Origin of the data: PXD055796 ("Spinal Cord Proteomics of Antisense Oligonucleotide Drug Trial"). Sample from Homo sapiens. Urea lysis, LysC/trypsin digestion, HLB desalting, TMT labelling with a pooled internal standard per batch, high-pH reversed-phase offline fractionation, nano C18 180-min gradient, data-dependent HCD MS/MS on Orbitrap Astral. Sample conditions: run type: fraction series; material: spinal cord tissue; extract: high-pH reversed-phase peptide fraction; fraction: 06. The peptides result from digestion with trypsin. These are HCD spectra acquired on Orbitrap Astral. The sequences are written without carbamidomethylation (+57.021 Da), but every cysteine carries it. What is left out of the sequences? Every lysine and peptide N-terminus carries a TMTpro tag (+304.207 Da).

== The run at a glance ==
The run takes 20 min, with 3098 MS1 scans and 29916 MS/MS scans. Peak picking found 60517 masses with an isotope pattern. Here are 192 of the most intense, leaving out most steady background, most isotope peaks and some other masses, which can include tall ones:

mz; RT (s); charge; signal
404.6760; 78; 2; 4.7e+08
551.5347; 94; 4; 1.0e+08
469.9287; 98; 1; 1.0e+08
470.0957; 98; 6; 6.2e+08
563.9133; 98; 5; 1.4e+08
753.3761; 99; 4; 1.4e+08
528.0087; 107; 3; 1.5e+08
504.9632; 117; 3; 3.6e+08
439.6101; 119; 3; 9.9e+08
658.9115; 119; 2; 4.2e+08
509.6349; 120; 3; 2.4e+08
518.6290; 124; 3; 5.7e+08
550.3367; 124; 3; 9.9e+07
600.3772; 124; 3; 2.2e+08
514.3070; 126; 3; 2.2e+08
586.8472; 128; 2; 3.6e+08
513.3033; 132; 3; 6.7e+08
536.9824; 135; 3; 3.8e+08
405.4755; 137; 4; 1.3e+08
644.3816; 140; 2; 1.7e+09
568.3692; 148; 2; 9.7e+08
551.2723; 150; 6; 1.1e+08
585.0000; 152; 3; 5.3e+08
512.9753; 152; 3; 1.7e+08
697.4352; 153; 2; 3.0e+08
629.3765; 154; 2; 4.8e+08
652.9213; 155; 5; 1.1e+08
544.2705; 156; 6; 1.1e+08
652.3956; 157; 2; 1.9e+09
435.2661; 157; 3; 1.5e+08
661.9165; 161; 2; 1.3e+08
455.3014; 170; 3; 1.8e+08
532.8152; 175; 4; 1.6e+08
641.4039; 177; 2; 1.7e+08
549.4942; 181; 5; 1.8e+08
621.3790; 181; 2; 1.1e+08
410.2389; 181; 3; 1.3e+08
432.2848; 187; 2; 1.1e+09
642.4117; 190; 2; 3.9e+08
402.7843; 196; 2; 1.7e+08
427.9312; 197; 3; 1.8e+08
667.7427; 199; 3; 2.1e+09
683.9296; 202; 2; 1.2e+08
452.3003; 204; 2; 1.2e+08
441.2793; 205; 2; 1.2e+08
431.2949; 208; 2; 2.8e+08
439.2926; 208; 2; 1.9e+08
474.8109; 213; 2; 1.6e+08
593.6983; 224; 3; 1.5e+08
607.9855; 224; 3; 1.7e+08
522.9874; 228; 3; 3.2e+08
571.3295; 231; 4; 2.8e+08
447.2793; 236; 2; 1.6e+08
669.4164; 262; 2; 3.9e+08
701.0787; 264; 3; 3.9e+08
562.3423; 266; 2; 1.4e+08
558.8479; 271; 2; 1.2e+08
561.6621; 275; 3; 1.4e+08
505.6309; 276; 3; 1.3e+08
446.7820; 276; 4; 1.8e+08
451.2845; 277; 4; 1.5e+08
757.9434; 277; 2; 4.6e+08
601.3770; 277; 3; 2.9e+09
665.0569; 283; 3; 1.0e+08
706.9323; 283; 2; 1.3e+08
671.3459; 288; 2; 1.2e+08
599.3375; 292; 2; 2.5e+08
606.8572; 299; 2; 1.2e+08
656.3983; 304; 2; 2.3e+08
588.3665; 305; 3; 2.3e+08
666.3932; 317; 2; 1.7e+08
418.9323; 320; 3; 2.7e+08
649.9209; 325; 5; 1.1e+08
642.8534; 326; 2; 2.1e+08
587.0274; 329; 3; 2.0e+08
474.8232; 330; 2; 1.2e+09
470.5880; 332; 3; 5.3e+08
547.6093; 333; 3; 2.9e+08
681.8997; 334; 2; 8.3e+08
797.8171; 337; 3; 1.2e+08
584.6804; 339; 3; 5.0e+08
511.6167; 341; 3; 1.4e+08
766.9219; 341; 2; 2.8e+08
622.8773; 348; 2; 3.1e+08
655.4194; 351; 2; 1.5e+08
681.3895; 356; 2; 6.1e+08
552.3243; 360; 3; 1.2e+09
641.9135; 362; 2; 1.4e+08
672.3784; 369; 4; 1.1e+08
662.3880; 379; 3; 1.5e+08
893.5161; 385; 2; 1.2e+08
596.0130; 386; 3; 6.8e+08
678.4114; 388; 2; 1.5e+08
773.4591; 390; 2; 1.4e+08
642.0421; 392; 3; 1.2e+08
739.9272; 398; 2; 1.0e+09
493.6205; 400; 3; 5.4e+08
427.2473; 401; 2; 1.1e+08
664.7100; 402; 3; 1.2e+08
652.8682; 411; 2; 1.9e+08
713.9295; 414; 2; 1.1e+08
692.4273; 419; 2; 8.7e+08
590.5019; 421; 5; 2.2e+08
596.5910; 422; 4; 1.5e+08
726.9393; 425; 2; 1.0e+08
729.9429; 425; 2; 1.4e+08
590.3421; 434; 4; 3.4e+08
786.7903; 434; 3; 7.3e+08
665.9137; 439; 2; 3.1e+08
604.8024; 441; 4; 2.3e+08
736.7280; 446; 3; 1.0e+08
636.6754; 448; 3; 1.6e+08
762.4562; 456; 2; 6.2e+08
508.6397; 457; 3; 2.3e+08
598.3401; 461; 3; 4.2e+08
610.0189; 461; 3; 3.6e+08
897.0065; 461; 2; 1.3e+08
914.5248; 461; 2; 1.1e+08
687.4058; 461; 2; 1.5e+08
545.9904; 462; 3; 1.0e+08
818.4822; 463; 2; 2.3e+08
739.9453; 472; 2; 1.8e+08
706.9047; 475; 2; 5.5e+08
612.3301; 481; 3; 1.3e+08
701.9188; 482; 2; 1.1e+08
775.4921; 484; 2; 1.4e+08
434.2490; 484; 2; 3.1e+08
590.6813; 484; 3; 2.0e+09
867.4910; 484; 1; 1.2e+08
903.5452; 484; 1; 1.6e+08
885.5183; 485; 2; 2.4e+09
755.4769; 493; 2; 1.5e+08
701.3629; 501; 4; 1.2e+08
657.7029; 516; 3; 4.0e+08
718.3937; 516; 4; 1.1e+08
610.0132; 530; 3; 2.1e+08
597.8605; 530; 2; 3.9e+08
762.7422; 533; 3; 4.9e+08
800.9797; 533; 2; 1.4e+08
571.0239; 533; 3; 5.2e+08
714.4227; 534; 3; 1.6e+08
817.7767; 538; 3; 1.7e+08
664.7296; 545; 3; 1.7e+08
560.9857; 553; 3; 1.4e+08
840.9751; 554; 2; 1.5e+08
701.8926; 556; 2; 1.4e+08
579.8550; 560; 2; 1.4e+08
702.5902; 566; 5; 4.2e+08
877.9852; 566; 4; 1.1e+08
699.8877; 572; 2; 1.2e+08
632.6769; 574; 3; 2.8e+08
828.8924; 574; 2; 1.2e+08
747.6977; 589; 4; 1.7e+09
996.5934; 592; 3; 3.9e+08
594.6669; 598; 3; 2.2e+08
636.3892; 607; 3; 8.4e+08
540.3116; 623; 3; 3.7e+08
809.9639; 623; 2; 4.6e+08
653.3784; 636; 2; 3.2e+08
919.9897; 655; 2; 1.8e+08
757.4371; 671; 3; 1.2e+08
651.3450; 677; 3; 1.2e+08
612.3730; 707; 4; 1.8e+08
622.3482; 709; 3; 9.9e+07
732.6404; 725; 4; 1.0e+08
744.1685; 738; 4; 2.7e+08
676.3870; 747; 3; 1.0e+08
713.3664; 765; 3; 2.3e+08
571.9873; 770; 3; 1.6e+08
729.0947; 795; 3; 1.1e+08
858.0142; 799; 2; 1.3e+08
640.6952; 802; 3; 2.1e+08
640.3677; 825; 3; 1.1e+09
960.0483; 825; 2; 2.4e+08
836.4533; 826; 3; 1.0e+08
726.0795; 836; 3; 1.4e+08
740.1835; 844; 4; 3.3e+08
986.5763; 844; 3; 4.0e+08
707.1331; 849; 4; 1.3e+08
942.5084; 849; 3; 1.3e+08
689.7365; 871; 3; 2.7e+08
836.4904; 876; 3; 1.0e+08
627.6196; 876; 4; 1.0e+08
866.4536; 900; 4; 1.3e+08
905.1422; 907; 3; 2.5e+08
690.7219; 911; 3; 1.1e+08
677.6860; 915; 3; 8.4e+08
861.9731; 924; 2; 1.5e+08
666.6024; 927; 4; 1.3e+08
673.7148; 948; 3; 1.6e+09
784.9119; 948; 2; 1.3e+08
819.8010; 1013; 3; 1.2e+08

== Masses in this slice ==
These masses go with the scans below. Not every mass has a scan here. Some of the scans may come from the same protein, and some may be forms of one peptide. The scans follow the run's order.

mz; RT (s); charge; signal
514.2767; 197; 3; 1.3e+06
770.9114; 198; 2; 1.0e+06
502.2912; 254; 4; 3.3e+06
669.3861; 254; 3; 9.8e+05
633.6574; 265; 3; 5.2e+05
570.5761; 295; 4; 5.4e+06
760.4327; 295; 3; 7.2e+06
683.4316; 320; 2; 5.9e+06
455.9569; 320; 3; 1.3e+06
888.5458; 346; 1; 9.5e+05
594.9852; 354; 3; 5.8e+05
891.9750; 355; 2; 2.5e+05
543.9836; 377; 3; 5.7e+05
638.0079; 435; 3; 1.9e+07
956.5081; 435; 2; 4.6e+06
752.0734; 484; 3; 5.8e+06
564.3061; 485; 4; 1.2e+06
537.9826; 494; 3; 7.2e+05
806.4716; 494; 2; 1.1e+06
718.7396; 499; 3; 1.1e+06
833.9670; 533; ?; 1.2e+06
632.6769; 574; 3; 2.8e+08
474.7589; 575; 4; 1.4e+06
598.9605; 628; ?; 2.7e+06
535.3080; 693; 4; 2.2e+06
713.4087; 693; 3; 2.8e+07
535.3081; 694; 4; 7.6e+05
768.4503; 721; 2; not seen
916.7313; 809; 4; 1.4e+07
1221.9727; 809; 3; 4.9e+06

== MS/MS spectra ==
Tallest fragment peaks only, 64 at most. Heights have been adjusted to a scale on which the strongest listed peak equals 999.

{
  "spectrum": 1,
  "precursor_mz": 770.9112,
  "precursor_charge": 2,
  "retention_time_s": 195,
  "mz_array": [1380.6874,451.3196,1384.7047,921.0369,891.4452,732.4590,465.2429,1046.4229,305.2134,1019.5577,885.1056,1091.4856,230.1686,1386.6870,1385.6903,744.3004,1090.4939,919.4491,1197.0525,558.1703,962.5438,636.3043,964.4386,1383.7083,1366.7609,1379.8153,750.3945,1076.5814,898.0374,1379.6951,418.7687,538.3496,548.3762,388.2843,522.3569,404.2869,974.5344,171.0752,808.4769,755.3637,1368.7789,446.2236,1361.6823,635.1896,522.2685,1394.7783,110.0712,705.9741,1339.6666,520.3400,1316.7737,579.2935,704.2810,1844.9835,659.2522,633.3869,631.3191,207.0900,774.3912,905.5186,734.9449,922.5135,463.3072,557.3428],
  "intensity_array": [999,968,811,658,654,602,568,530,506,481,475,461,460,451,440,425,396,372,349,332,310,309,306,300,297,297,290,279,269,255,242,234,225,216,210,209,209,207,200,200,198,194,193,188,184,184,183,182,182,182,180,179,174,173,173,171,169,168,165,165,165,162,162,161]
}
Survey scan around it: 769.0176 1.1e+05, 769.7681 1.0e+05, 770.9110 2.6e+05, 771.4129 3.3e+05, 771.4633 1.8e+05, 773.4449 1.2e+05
Candidate sequences:
1. CGGGPWGNK | 99%
From: Aldehyde dehydrogenase 1A1 (ALDH1A1, P00352)
Marked peaks: 451.3196 is y1, 808.4769 is y4, 905.5186 is y5, 962.5438 is y6, 1019.5577 is y7, 1076.5814 is y8, 465.2429 is b1, 522.2685 is b2, 579.2935 is b3, 636.3043 is b4, 919.4491 is b6, 1090.4939 is b8, 891.4452 is a6, 305.2134 is whole tag

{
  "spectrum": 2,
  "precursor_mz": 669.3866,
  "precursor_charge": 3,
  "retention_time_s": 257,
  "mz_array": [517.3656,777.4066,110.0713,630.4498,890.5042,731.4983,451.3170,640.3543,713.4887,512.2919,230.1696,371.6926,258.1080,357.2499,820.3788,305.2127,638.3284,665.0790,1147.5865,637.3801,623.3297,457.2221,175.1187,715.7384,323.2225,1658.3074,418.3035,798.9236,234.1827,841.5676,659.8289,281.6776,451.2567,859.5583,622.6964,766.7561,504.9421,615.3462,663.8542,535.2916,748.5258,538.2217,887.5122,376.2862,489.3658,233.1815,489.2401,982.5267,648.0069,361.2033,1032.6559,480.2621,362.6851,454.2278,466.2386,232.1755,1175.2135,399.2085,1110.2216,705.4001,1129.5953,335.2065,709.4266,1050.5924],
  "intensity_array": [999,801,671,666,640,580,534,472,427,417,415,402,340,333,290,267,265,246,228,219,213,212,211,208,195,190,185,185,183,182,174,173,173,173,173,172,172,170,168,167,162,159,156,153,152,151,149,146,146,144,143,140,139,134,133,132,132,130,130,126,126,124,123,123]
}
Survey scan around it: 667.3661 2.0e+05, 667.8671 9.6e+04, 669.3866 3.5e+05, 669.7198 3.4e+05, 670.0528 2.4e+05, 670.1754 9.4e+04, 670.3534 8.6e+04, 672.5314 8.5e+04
Candidate sequences:
1. LVLTQEQLHQLHSR | 99%
From: Dynactin subunit 1 (DCTN1, Q14203)
Marked peaks: 175.1187 is y1, 399.2085 is y3, 512.2919 is y4, 640.3543 is y5, 777.4066 is y6, 890.5042 is y7, 1147.5865 is y9, 638.3284 is y10 2+, 418.3035 is b1, 517.3656 is b2, 630.4498 is b3, 731.4983 is b4, 859.5583 is b5, 623.3297 is y5-NH3, 1129.5953 is y9-H2O, 713.4887 is b4-H2O, 489.3658 is a2, 258.1080 is internal QE, 466.2386 is internal QLHS, 110.0713 is immonium H, 305.2127 is whole tag

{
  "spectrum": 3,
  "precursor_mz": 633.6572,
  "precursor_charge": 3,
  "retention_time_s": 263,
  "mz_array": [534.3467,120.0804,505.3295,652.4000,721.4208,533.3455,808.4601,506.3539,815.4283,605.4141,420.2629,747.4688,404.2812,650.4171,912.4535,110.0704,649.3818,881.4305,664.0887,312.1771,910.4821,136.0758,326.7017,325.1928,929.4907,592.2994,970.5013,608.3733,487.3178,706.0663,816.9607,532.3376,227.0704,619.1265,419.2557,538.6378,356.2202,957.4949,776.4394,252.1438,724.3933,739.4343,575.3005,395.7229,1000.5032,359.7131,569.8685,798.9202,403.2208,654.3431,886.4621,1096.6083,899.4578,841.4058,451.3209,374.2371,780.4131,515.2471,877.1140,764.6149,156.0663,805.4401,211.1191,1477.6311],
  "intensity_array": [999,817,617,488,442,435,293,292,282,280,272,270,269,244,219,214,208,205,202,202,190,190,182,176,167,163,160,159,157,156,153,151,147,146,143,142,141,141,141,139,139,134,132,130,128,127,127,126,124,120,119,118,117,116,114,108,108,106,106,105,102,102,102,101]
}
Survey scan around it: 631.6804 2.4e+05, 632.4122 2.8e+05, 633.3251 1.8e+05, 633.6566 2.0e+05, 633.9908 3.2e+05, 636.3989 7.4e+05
Candidate sequences:
1. VTFSCAAGFGQR[+0.9840]HR | 80%
2. VTFSCAAGFGQ[+0.9840]RHR | 20%
These differ only in where the modification sits.
From: Dynactin subunit 1 (DCTN1, Q14203)
Marked peaks (best match): 312.1771 is y2, 654.3431 is y5, 1000.5032 is y9, 404.2812 is b1, 505.3295 is b2, 652.4000 is b3, 739.4343 is b4, 899.4578 is b5, 970.5013 is b6, 841.4058 is y7-NH3, 912.4535 is y8-NH3, 487.3178 is b2-H2O, 721.4208 is b4-H2O, 110.0704 is immonium H, 120.0804 is immonium F

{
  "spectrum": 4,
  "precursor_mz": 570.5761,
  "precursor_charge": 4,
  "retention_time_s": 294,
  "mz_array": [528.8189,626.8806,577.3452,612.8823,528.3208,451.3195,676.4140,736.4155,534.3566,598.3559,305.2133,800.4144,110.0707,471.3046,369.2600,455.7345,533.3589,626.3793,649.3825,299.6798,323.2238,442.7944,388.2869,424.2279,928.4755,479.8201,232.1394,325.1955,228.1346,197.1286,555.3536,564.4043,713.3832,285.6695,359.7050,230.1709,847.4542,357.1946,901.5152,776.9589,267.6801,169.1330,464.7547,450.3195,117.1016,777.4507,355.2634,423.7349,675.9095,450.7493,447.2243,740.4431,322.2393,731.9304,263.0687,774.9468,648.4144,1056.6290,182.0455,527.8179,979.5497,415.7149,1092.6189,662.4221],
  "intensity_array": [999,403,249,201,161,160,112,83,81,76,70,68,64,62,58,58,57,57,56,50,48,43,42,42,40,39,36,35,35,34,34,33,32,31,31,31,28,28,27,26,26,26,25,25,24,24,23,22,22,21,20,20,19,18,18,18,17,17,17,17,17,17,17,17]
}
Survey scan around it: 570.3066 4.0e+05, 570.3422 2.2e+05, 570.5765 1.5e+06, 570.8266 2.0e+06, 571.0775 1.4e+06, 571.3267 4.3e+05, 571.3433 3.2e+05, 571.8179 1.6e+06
Candidate sequences:
1. KFGDPVVQSDM[+15.9949]K | 99%
From: Heat shock 70 kDa protein 1A (HSPA1A, P0DMV8)
Marked peaks: 451.3195 is y1, 598.3559 is y2, 299.6798 is y2 2+, 713.3832 is y3, 357.1946 is y3 2+, 800.4144 is y4, 928.4755 is y5, 369.2600 is b1 2+, 442.7944 is b2 2+, 471.3046 is b3 2+, 1056.6290 is b4, 528.8189 is b4 2+, 577.3452 is b5 2+, 626.8806 is b6 2+, 676.4140 is b7 2+, 740.4431 is b8 2+, 534.3566 is y2-CH4SO, 267.6801 is y2-CH4SO 2+, 649.3825 is y3-CH4SO, 325.1955 is y3-CH4SO 2+, 736.4155 is y4-CH4SO, 455.7345 is y5-H2O 2+, 731.9304 is b8-NH3 2+, 774.9468 is b9-H2O 2+, 169.1330 is internal PV-CO, 197.1286 is internal PV, 228.1346 is internal VQ, 263.0687 is internal DM[+15.9949], 305.2133 is whole tag

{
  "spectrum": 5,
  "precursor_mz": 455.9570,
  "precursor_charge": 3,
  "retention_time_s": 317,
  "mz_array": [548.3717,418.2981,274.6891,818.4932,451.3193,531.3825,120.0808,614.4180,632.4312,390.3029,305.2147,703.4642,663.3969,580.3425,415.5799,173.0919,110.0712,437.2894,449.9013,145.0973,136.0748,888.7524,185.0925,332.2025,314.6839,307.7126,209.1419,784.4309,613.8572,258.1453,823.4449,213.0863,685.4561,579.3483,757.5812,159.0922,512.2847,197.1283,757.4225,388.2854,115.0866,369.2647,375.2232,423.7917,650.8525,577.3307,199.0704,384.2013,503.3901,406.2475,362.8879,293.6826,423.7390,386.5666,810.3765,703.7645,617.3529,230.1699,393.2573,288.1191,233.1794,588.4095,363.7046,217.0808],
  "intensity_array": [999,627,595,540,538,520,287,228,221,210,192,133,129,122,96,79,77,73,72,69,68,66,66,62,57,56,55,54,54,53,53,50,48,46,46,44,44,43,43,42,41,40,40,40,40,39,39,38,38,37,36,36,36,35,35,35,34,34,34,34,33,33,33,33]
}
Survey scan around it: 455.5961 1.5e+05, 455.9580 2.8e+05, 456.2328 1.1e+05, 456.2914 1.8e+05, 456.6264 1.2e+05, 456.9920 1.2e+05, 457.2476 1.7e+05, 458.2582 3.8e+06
Candidate sequences:
1. LLTADPK | 50%
2. IITADPK | 50%
These differ only by I and L, which have the same mass.
From: Succinate--CoA ligase [GDP-forming] subunit beta, mitochondrial (SUCLG2, Q96I99) (or a close relative)
Marked peaks (best match): 451.3193 is y1, 548.3717 is y2, 274.6891 is y2 2+, 663.3969 is y3, 332.2025 is y3 2+, 418.2981 is b1, 531.3825 is b2, 632.4312 is b3, 703.4642 is b4, 818.4932 is b5, 614.4180 is b3-H2O, 685.4561 is b4-H2O, 390.3029 is a1, 503.3901 is a2, 145.0973 is internal TA-CO, 173.0919 is internal TA, 185.0925 is internal DP-CO, 213.0863 is internal DP, 288.1191 is internal TAD, 305.2147 is whole tag

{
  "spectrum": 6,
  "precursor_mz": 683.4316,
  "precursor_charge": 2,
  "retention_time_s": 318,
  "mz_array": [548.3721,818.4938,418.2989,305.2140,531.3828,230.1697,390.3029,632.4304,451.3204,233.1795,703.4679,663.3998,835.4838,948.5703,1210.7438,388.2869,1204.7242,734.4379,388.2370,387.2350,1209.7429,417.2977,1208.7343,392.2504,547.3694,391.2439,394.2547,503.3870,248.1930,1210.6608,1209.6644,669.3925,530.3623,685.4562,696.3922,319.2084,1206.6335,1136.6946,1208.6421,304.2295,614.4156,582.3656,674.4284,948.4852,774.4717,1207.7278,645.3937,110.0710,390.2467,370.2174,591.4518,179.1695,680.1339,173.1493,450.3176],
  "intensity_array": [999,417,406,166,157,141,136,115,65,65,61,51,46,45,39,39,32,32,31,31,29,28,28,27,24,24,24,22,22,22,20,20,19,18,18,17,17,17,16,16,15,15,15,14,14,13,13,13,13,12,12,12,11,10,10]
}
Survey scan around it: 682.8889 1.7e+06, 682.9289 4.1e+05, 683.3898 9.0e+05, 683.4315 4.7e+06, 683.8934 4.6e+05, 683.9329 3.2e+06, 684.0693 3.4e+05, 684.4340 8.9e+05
Candidate sequences:
1. LLTADPK | 50%
2. IITADPK | 50%
These differ only by I and L, which have the same mass.
From: Succinate--CoA ligase [GDP-forming] subunit beta, mitochondrial (SUCLG2, Q96I99) (or a close relative)
Marked peaks (best match): 451.3204 is y1, 548.3721 is y2, 663.3998 is y3, 734.4379 is y4, 835.4838 is y5, 948.5703 is y6, 418.2989 is b1, 531.3828 is b2, 632.4304 is b3, 703.4679 is b4, 818.4938 is b5, 530.3623 is y2-H2O, 645.3937 is y3-H2O, 614.4156 is b3-H2O, 685.4562 is b4-H2O, 390.3029 is a1, 503.3870 is a2, 674.4284 is p-H2O 2+, 305.2140 is whole tag

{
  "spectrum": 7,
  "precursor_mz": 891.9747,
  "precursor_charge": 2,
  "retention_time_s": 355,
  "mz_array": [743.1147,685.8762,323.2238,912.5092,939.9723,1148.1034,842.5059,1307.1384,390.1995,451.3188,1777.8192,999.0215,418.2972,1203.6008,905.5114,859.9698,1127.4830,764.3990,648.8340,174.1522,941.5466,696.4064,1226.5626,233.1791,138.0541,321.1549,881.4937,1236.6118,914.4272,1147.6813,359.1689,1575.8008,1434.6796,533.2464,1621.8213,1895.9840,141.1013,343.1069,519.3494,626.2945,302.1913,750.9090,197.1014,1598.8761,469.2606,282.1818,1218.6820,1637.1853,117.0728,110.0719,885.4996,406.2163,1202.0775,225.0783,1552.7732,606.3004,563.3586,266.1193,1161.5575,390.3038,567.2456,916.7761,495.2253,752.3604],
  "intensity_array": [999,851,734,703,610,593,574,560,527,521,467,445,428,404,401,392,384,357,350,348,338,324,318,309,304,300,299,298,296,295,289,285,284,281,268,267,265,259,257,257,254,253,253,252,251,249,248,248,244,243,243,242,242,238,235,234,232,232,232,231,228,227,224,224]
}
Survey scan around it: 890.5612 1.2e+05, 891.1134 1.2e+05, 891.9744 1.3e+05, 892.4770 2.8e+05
Relative to scan 1, this peptide measures about 242.13 Da heavier. The peaks in common include that scan's y1 and y5. Moved by the same mass: that scan's b2 to 764.3990 (b4 here), b6 to 1161.5575 (b8 here).
Candidate sequences:
1. LECGGGPWGNK | 90%
From: Aldehyde dehydrogenase 1A1 (ALDH1A1, P00352)
Marked peaks: 451.3188 is y1, 905.5114 is y5, 1236.6118 is y9, 418.2972 is b1, 764.3990 is b4, 1161.5575 is b8, 390.3038 is a1, 519.3494 is a2

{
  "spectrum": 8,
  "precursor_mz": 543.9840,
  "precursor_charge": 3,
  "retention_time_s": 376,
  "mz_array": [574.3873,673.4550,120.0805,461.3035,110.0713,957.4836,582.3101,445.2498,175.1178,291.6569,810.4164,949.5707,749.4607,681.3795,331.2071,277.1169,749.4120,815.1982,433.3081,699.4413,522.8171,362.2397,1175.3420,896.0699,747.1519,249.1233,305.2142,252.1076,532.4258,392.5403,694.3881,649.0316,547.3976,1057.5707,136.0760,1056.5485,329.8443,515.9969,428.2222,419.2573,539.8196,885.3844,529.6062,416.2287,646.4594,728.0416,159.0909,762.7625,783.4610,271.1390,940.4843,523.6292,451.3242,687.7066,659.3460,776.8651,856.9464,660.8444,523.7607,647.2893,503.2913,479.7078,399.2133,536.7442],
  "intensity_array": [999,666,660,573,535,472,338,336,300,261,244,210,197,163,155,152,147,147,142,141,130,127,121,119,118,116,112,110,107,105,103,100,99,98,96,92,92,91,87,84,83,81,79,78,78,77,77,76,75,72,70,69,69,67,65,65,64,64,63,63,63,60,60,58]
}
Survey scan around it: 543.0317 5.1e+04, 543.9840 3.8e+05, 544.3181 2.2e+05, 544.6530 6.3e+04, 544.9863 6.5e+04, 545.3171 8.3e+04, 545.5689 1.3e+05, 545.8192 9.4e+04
Candidate sequences:
1. GVLVFEVHNGVR | 99%
From: Tyrosine-protein phosphatase non-receptor type 13 (PTPN13, Q12923)
Marked peaks: 175.1178 is y1, 331.2071 is y3, 445.2498 is y4, 582.3101 is y5, 291.6569 is y5 2+, 681.3795 is y6, 810.4164 is y7, 957.4836 is y8, 1056.5485 is y9, 362.2397 is b1, 461.3035 is b2, 574.3873 is b3, 673.4550 is b4, 949.5707 is b6, 428.2222 is y4-NH3, 433.3081 is a2, 249.1233 is internal FE-CO, 252.1076 is internal HN, 271.1390 is internal NGV, 277.1169 is internal FE, 110.0713 is immonium H, 120.0805 is immonium F, 305.2142 is whole tag

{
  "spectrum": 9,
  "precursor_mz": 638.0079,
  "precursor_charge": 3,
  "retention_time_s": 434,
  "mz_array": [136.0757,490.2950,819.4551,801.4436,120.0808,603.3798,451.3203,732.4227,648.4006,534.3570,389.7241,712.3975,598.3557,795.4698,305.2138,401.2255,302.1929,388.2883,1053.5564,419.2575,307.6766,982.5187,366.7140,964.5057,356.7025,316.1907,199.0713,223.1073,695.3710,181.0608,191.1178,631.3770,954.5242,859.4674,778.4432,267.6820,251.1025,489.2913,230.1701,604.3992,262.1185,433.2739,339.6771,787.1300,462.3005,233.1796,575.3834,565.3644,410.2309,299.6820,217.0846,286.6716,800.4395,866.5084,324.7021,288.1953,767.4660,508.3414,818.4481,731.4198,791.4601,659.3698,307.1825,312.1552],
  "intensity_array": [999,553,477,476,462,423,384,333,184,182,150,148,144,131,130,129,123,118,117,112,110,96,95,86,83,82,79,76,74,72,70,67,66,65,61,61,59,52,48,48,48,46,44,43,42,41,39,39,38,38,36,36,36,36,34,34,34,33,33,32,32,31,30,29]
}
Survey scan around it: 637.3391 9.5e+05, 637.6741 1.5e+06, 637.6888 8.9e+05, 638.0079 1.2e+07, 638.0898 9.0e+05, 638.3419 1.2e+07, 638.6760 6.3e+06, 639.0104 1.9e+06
Candidate sequences:
1. NALESYAFNM[+15.9949]K | 99%
From: Heat shock 70 kDa protein 1A (HSPA1A, P0DMV8) (or a close relative)
Marked peaks: 451.3203 is y1, 598.3557 is y2, 299.6820 is y2 2+, 712.3975 is y3, 356.7025 is y3 2+, 859.4674 is y4, 419.2575 is b1, 490.2950 is b2, 603.3798 is b3, 732.4227 is b4, 819.4551 is b5, 982.5187 is b6, 1053.5564 is b7, 534.3570 is y2-CH4SO, 267.6820 is y2-CH4SO 2+, 648.4006 is y3-CH4SO, 695.3710 is y3-NH3, 324.7021 is y3-CH4SO 2+, 795.4698 is y4-CH4SO, 866.5084 is y5-CH4SO, 801.4436 is b5-H2O, 964.5057 is b6-H2O, 462.3005 is a2, 575.3834 is a3, 791.4601 is a5, 954.5242 is a6, 223.1073 is internal SY-CO, 251.1025 is internal SY, 262.1185 is internal FN, 120.0808 is immonium F, 136.0757 is immonium Y, 305.2138 is whole tag

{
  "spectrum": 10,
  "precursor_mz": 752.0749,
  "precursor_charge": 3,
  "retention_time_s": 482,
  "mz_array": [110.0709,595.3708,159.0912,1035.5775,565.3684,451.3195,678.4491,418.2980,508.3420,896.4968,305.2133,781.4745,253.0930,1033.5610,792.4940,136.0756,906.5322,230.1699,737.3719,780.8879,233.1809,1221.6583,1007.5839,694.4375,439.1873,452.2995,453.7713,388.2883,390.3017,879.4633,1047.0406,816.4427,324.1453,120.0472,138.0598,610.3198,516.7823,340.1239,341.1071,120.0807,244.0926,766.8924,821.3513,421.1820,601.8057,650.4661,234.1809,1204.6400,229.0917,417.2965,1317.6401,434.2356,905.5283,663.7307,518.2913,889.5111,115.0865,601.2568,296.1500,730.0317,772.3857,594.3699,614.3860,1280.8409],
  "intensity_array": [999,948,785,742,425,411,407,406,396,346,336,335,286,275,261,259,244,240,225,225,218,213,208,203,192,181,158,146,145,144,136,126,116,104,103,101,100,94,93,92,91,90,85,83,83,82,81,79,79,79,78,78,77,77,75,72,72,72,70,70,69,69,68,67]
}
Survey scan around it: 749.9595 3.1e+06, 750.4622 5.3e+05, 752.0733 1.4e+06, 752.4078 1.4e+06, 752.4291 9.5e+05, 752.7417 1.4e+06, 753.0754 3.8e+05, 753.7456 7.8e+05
Candidate sequences:
1. IFINNEWHDSVSGK | 99%
From: Aldehyde dehydrogenase 1A1 (ALDH1A1, P00352)
Marked peaks: 451.3195 is y1, 508.3420 is y2, 595.3708 is y3, 694.4375 is y4, 781.4745 is y5, 896.4968 is y6, 1033.5610 is y7, 610.3198 is y8 2+, 418.2980 is b1, 565.3684 is b2, 678.4491 is b3, 792.4940 is b4, 906.5322 is b5, 1035.5775 is b6, 1221.6583 is b7, 737.3719 is b9 2+, 780.8879 is b10 2+, 879.4633 is y6-NH3, 601.8057 is y8-NH3 2+, 889.5111 is b5-NH3, 1204.6400 is b7-NH3, 772.3857 is b10-NH3 2+, 390.3017 is a1, 650.4661 is a3, 1007.5839 is a6, 229.0917 is internal NN, 244.0926 is internal NE, 253.0930 is internal HD, 296.1500 is internal WH-CO, 324.1453 is internal WH, 340.1239 is internal HDS, 110.0709 is immonium H, 120.0807 is immonium F, 159.0912 is immonium W, 305.2133 is whole tag

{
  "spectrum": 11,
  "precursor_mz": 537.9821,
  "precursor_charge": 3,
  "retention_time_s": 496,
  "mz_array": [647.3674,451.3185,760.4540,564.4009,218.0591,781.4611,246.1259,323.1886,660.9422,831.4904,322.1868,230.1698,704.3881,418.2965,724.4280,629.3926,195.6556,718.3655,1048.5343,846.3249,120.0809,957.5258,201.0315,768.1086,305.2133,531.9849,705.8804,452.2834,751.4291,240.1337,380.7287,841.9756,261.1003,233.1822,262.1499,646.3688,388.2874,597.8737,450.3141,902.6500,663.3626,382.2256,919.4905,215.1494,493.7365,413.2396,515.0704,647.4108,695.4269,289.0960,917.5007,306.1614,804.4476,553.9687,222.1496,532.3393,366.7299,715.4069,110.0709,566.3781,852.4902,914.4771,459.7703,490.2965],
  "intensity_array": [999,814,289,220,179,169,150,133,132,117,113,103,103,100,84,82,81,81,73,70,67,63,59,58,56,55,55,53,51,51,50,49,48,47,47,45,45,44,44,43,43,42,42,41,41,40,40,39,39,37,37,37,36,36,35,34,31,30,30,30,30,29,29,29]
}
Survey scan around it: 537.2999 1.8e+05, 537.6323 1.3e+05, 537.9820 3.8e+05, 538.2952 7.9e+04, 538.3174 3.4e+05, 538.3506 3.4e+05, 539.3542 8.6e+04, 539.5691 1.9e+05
Candidate sequences:
1. LNDLAGCIK | 99%
From: Aldehyde dehydrogenase 1A1 (ALDH1A1, P00352)
Marked peaks: 451.3185 is y1, 564.4009 is y2, 724.4280 is y3, 781.4611 is y4, 852.4902 is y5, 418.2965 is b1, 532.3393 is b2, 647.3674 is b3, 760.4540 is b4, 831.4904 is b5, 1048.5343 is b7, 531.9849 is p-H2O 3+, 218.0591 is internal GC, 289.0960 is internal AGC, 305.2133 is whole tag

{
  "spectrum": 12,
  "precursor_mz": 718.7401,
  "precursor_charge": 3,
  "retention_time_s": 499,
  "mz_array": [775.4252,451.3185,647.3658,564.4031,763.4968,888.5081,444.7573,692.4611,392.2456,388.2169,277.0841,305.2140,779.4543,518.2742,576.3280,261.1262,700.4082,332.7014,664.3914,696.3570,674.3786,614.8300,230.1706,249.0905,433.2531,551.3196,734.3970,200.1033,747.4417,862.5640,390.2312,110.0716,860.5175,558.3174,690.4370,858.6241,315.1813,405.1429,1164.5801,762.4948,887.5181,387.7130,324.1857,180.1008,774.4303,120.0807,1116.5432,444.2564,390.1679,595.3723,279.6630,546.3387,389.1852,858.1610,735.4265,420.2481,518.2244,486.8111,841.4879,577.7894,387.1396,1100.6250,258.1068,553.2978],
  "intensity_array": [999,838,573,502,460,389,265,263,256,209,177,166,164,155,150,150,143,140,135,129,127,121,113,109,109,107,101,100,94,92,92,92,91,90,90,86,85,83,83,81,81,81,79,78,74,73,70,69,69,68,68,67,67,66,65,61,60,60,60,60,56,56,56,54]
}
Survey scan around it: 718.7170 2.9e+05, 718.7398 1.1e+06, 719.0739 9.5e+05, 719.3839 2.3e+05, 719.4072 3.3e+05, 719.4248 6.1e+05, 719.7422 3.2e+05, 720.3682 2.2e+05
Candidate sequences:
1. SPSAQLM[+15.9949]EQVAQLK | 99%
From: Dynactin subunit 1 (DCTN1, Q14203)
Marked peaks: 451.3185 is y1, 564.4031 is y2, 692.4611 is y3, 763.4968 is y4, 862.5640 is y5, 392.2456 is b1, 576.3280 is b3, 647.3658 is b4, 775.4252 is b5, 888.5081 is b6, 1164.5801 is b8, 558.3174 is b3-H2O, 860.5175 is a6, 200.1033 is internal AQ, 249.0905 is internal M[+15.9949]E-CO, 258.1068 is internal EQ, 261.1262 is internal LM[+15.9949], 277.0841 is internal M[+15.9949]E, 389.1852 is internal QLM[+15.9949], 390.1679 is internal LM[+15.9949]E, 405.1429 is internal M[+15.9949]EQ, 518.2244 is internal QLM[+15.9949]E, 305.2140 is whole tag

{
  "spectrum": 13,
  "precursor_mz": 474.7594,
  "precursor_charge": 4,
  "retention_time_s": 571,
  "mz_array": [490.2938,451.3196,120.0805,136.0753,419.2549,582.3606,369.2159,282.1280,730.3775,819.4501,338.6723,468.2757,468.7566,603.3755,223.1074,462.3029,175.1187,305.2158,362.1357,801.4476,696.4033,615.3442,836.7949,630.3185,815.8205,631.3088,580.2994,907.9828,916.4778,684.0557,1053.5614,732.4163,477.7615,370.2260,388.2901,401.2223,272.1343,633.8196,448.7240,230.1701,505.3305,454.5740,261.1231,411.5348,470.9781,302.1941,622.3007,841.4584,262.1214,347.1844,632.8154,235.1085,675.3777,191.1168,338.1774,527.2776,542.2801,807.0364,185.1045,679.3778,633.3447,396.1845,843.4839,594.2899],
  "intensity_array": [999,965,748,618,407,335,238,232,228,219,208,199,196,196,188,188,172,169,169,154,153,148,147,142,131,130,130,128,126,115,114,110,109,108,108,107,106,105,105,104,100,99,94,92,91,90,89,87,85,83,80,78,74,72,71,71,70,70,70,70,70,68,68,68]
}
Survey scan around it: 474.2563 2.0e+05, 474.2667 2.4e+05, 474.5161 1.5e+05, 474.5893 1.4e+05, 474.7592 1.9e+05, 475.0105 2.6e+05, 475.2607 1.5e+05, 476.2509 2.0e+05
Compared with scan 9, this peptide measures about 15.99 Da lighter. Recurring here: scan 9's b1, b2, b3, b4, b5, b7 and y1. Moved by the same mass: scan 9's y2 to 582.3606, y3 to 696.4033, y4 to 843.4839.
Candidate sequences:
1. NALESYAFNMK | 99%
From: Heat shock 70 kDa protein 1A (HSPA1A, P0DMV8) (or a close relative)
Marked peaks: 451.3196 is y1, 582.3606 is y2, 696.4033 is y3, 843.4839 is y4, 419.2549 is b1, 490.2938 is b2, 603.3755 is b3, 732.4163 is b4, 819.4501 is b5, 1053.5614 is b7, 679.3778 is y3-NH3, 730.3775 is y10-H2O 2+, 801.4476 is b5-H2O, 462.3029 is a2, 235.1085 is internal YA, 120.0805 is immonium F, 136.0753 is immonium Y, 305.2158 is whole tag

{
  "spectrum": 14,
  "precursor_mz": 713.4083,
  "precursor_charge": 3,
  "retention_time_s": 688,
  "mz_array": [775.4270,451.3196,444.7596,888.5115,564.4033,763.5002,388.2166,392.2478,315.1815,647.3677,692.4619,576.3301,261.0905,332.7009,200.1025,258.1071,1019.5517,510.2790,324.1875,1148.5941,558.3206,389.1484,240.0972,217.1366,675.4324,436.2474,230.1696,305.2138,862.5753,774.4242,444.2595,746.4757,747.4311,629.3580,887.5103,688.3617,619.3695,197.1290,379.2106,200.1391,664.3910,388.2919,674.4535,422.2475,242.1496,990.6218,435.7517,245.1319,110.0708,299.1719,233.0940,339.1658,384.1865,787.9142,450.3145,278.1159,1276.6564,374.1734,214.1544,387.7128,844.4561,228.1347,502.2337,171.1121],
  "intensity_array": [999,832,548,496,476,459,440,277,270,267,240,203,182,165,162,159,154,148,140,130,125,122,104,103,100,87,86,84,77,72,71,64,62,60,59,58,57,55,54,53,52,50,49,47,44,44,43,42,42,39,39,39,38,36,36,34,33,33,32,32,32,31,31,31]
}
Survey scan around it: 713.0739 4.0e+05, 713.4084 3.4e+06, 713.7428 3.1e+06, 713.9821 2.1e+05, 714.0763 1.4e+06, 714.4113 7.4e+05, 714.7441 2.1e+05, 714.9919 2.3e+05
Against scan 12, this peptide measures about 16.00 Da lighter. The peaks in common include scan 12's b4, b5, b6, y1, y2, y3, y4 and y5. Shifted by that mass: scan 12's b8 to 1148.5941.
Candidate sequences:
1. SPSAQLMEQVAQLK | 99%
From: Dynactin subunit 1 (DCTN1, Q14203)
Marked peaks: 451.3196 is y1, 564.4033 is y2, 692.4619 is y3, 763.5002 is y4, 862.5753 is y5, 990.6218 is y6, 392.2478 is b1, 576.3301 is b3, 647.3677 is b4, 775.4270 is b5, 888.5115 is b6, 1019.5517 is b7, 1148.5941 is b8, 1276.6564 is b9, 674.4535 is y3-H2O, 675.4324 is y3-NH3, 746.4757 is y4-NH3, 558.3206 is b3-H2O, 629.3580 is b4-H2O, 619.3695 is a4, 747.4311 is a5, 171.1121 is internal VA, 200.1025 is internal AQ, 200.1391 is internal QV-CO, 214.1544 is internal QL-CO, 217.1366 is internal LM-CO, 228.1347 is internal QV, 233.0940 is internal ME-CO, 240.0972 is internal EQ-H2O, 242.1496 is internal QL, 245.1319 is internal LM, 258.1071 is internal EQ, 261.0905 is internal ME, 299.1719 is internal QVA, 374.1734 is internal LME, 384.1865 is internal PSAQ, 389.1484 is internal MEQ, 502.2337 is internal QLME, 305.2138 is whole tag

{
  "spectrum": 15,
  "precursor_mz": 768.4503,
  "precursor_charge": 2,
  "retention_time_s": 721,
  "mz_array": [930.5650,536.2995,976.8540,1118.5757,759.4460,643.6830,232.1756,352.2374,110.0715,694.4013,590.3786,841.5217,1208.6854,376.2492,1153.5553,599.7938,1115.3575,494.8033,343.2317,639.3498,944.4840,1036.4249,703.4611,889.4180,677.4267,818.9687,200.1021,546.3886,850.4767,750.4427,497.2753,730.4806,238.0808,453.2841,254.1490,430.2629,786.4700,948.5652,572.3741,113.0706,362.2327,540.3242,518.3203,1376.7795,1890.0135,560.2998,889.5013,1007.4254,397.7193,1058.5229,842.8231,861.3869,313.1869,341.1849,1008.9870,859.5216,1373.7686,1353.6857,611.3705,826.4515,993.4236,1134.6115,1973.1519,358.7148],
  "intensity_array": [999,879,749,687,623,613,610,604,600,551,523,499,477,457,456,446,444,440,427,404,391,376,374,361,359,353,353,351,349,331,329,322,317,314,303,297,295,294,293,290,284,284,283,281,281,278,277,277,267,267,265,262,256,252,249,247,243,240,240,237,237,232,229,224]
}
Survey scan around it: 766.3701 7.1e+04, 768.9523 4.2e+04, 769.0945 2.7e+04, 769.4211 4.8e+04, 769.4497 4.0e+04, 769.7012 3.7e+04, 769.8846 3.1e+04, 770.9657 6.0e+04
Candidate sequences:
1. AITISSALQAGTV | 55%
From: Aldehyde dehydrogenase 1A1 (ALDH1A1, P00352), if the peptide is right
Marked peaks: 376.2492 is b1, 590.3786 is b3, 703.4611 is b4, 948.5652 is b7, 572.3741 is b3-H2O, 859.5216 is b6-H2O, 930.5650 is b7-H2O, 759.4460 is p-H2O 2+

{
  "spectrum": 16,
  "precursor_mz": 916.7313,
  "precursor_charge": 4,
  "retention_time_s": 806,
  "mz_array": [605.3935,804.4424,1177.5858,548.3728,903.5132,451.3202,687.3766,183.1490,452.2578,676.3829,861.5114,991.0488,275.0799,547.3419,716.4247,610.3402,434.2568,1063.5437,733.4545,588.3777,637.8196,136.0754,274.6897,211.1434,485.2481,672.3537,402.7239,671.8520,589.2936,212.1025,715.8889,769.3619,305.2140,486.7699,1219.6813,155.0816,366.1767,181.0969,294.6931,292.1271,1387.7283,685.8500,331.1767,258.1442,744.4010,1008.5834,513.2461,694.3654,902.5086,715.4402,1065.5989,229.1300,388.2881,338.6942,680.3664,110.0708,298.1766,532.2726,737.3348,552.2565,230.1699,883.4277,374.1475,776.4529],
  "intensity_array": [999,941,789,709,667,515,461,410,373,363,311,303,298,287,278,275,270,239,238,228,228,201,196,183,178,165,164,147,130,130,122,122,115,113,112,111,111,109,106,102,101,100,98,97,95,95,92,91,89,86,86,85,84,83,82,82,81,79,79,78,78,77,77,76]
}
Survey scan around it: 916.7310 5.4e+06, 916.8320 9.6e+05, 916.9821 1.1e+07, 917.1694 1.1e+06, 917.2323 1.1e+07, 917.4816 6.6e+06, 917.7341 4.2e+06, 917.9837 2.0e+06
Candidate sequences:
1. ELEQVCNPIISGLYQGAGGPGPGGFGAQGPK | 99%
From: Heat shock 70 kDa protein 1A (HSPA1A, P0DMV8)
Marked peaks: 451.3202 is y1, 548.3728 is y2, 274.6897 is y2 2+, 605.3935 is y3, 733.4545 is y4, 861.5114 is y6, 1008.5834 is y7, 1065.5989 is y8, 1219.6813 is y10, 610.3402 is y10 2+, 687.3766 is y12 2+, 715.8889 is y13 2+, 744.4010 is y14 2+, 434.2568 is b1, 547.3419 is b2, 676.3829 is b3, 804.4424 is b4, 903.5132 is b5, 1063.5437 is b6, 1177.5858 is b7, 1387.7283 is b9, 715.4402 is y4-H2O, 716.4247 is y4-NH3, 776.4529 is a4, 155.0816 is internal GP, 183.1490 is internal PI-CO, 211.1434 is internal PI, 212.1025 is internal NP, 258.1442 is internal ISG, 275.0799 is internal CN, 292.1271 is internal YQ, 366.1767 is internal PGPGG, 374.1475 is internal VCN, 513.2461 is internal PGPGGF, 136.0754 is immonium Y, 305.2140 is whole tag

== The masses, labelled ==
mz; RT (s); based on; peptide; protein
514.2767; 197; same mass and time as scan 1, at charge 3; CGGGPWGNK; ALDH1A1
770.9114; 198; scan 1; CGGGPWGNK; ALDH1A1
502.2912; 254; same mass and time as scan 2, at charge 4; LVLTQEQLHQLHSR; DCTN1
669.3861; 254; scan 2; LVLTQEQLHQLHSR; DCTN1
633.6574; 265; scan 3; VTFSCAAGFGQR[+0.9840]HR (site uncertain); DCTN1
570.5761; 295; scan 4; KFGDPVVQSDM[+15.9949]K; HSPA1A
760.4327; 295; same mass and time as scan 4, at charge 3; KFGDPVVQSDM[+15.9949]K; HSPA1A
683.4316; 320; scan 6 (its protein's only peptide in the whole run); LLTADPK (I or L uncertain); SUCLG2 (or a close relative) (rests on one peptide)
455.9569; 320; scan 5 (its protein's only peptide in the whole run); LLTADPK (I or L uncertain); SUCLG2 (or a close relative) (rests on one peptide)
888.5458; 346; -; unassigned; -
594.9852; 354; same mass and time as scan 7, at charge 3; LECGGGPWGNK; ALDH1A1
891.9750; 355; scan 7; LECGGGPWGNK; ALDH1A1
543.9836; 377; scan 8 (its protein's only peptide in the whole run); GVLVFEVHNGVR; PTPN13 (rests on one peptide)
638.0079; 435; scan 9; NALESYAFNM[+15.9949]K; HSPA1A (or a close relative)
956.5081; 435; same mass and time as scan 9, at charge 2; NALESYAFNM[+15.9949]K; HSPA1A (or a close relative)
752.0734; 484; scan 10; IFINNEWHDSVSGK; ALDH1A1
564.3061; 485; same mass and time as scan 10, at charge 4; IFINNEWHDSVSGK; ALDH1A1
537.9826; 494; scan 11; LNDLAGCIK; ALDH1A1
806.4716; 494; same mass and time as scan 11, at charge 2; LNDLAGCIK; ALDH1A1
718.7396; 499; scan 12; SPSAQLM[+15.9949]EQVAQLK; DCTN1
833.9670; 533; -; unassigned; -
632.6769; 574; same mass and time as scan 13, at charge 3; NALESYAFNMK; HSPA1A (or a close relative)
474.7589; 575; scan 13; NALESYAFNMK; HSPA1A (or a close relative)
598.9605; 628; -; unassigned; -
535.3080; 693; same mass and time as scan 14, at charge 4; SPSAQLMEQVAQLK; DCTN1
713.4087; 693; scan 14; SPSAQLMEQVAQLK; DCTN1
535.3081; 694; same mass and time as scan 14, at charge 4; SPSAQLMEQVAQLK; DCTN1
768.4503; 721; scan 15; AITISSALQAGTV (uncertain); ALDH1A1, if the peptide is right
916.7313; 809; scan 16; ELEQVCNPIISGLYQGAGGPGPGGFGAQGPK; HSPA1A
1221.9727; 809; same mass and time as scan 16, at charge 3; ELEQVCNPIISGLYQGAGGPGPGGFGAQGPK; HSPA1A

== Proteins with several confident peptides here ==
- Scans 1, 7, 10 and 11: 4 peptides of Aldehyde dehydrogenase 1A1 (ALDH1A1, P00352). These scans cover residues 23-36, 120-128 and 368-378 of its 501 residues. Scan 15 may belong here too.
- Scans 2, 3, 12 and 14: 3 peptides of Dynactin subunit 1 (DCTN1, Q14203). These scans cover residues 1180-1193 and 1248-1275 of its 1278 residues.
- Scans 4, 9, 13 and 16: 3 peptides of Heat shock 70 kDa protein 1A (HSPA1A, P0DMV8). These scans cover residues 77-88, 540-550 and 598-628 of its 641 residues. 1 of the peptides could also come from a close relative.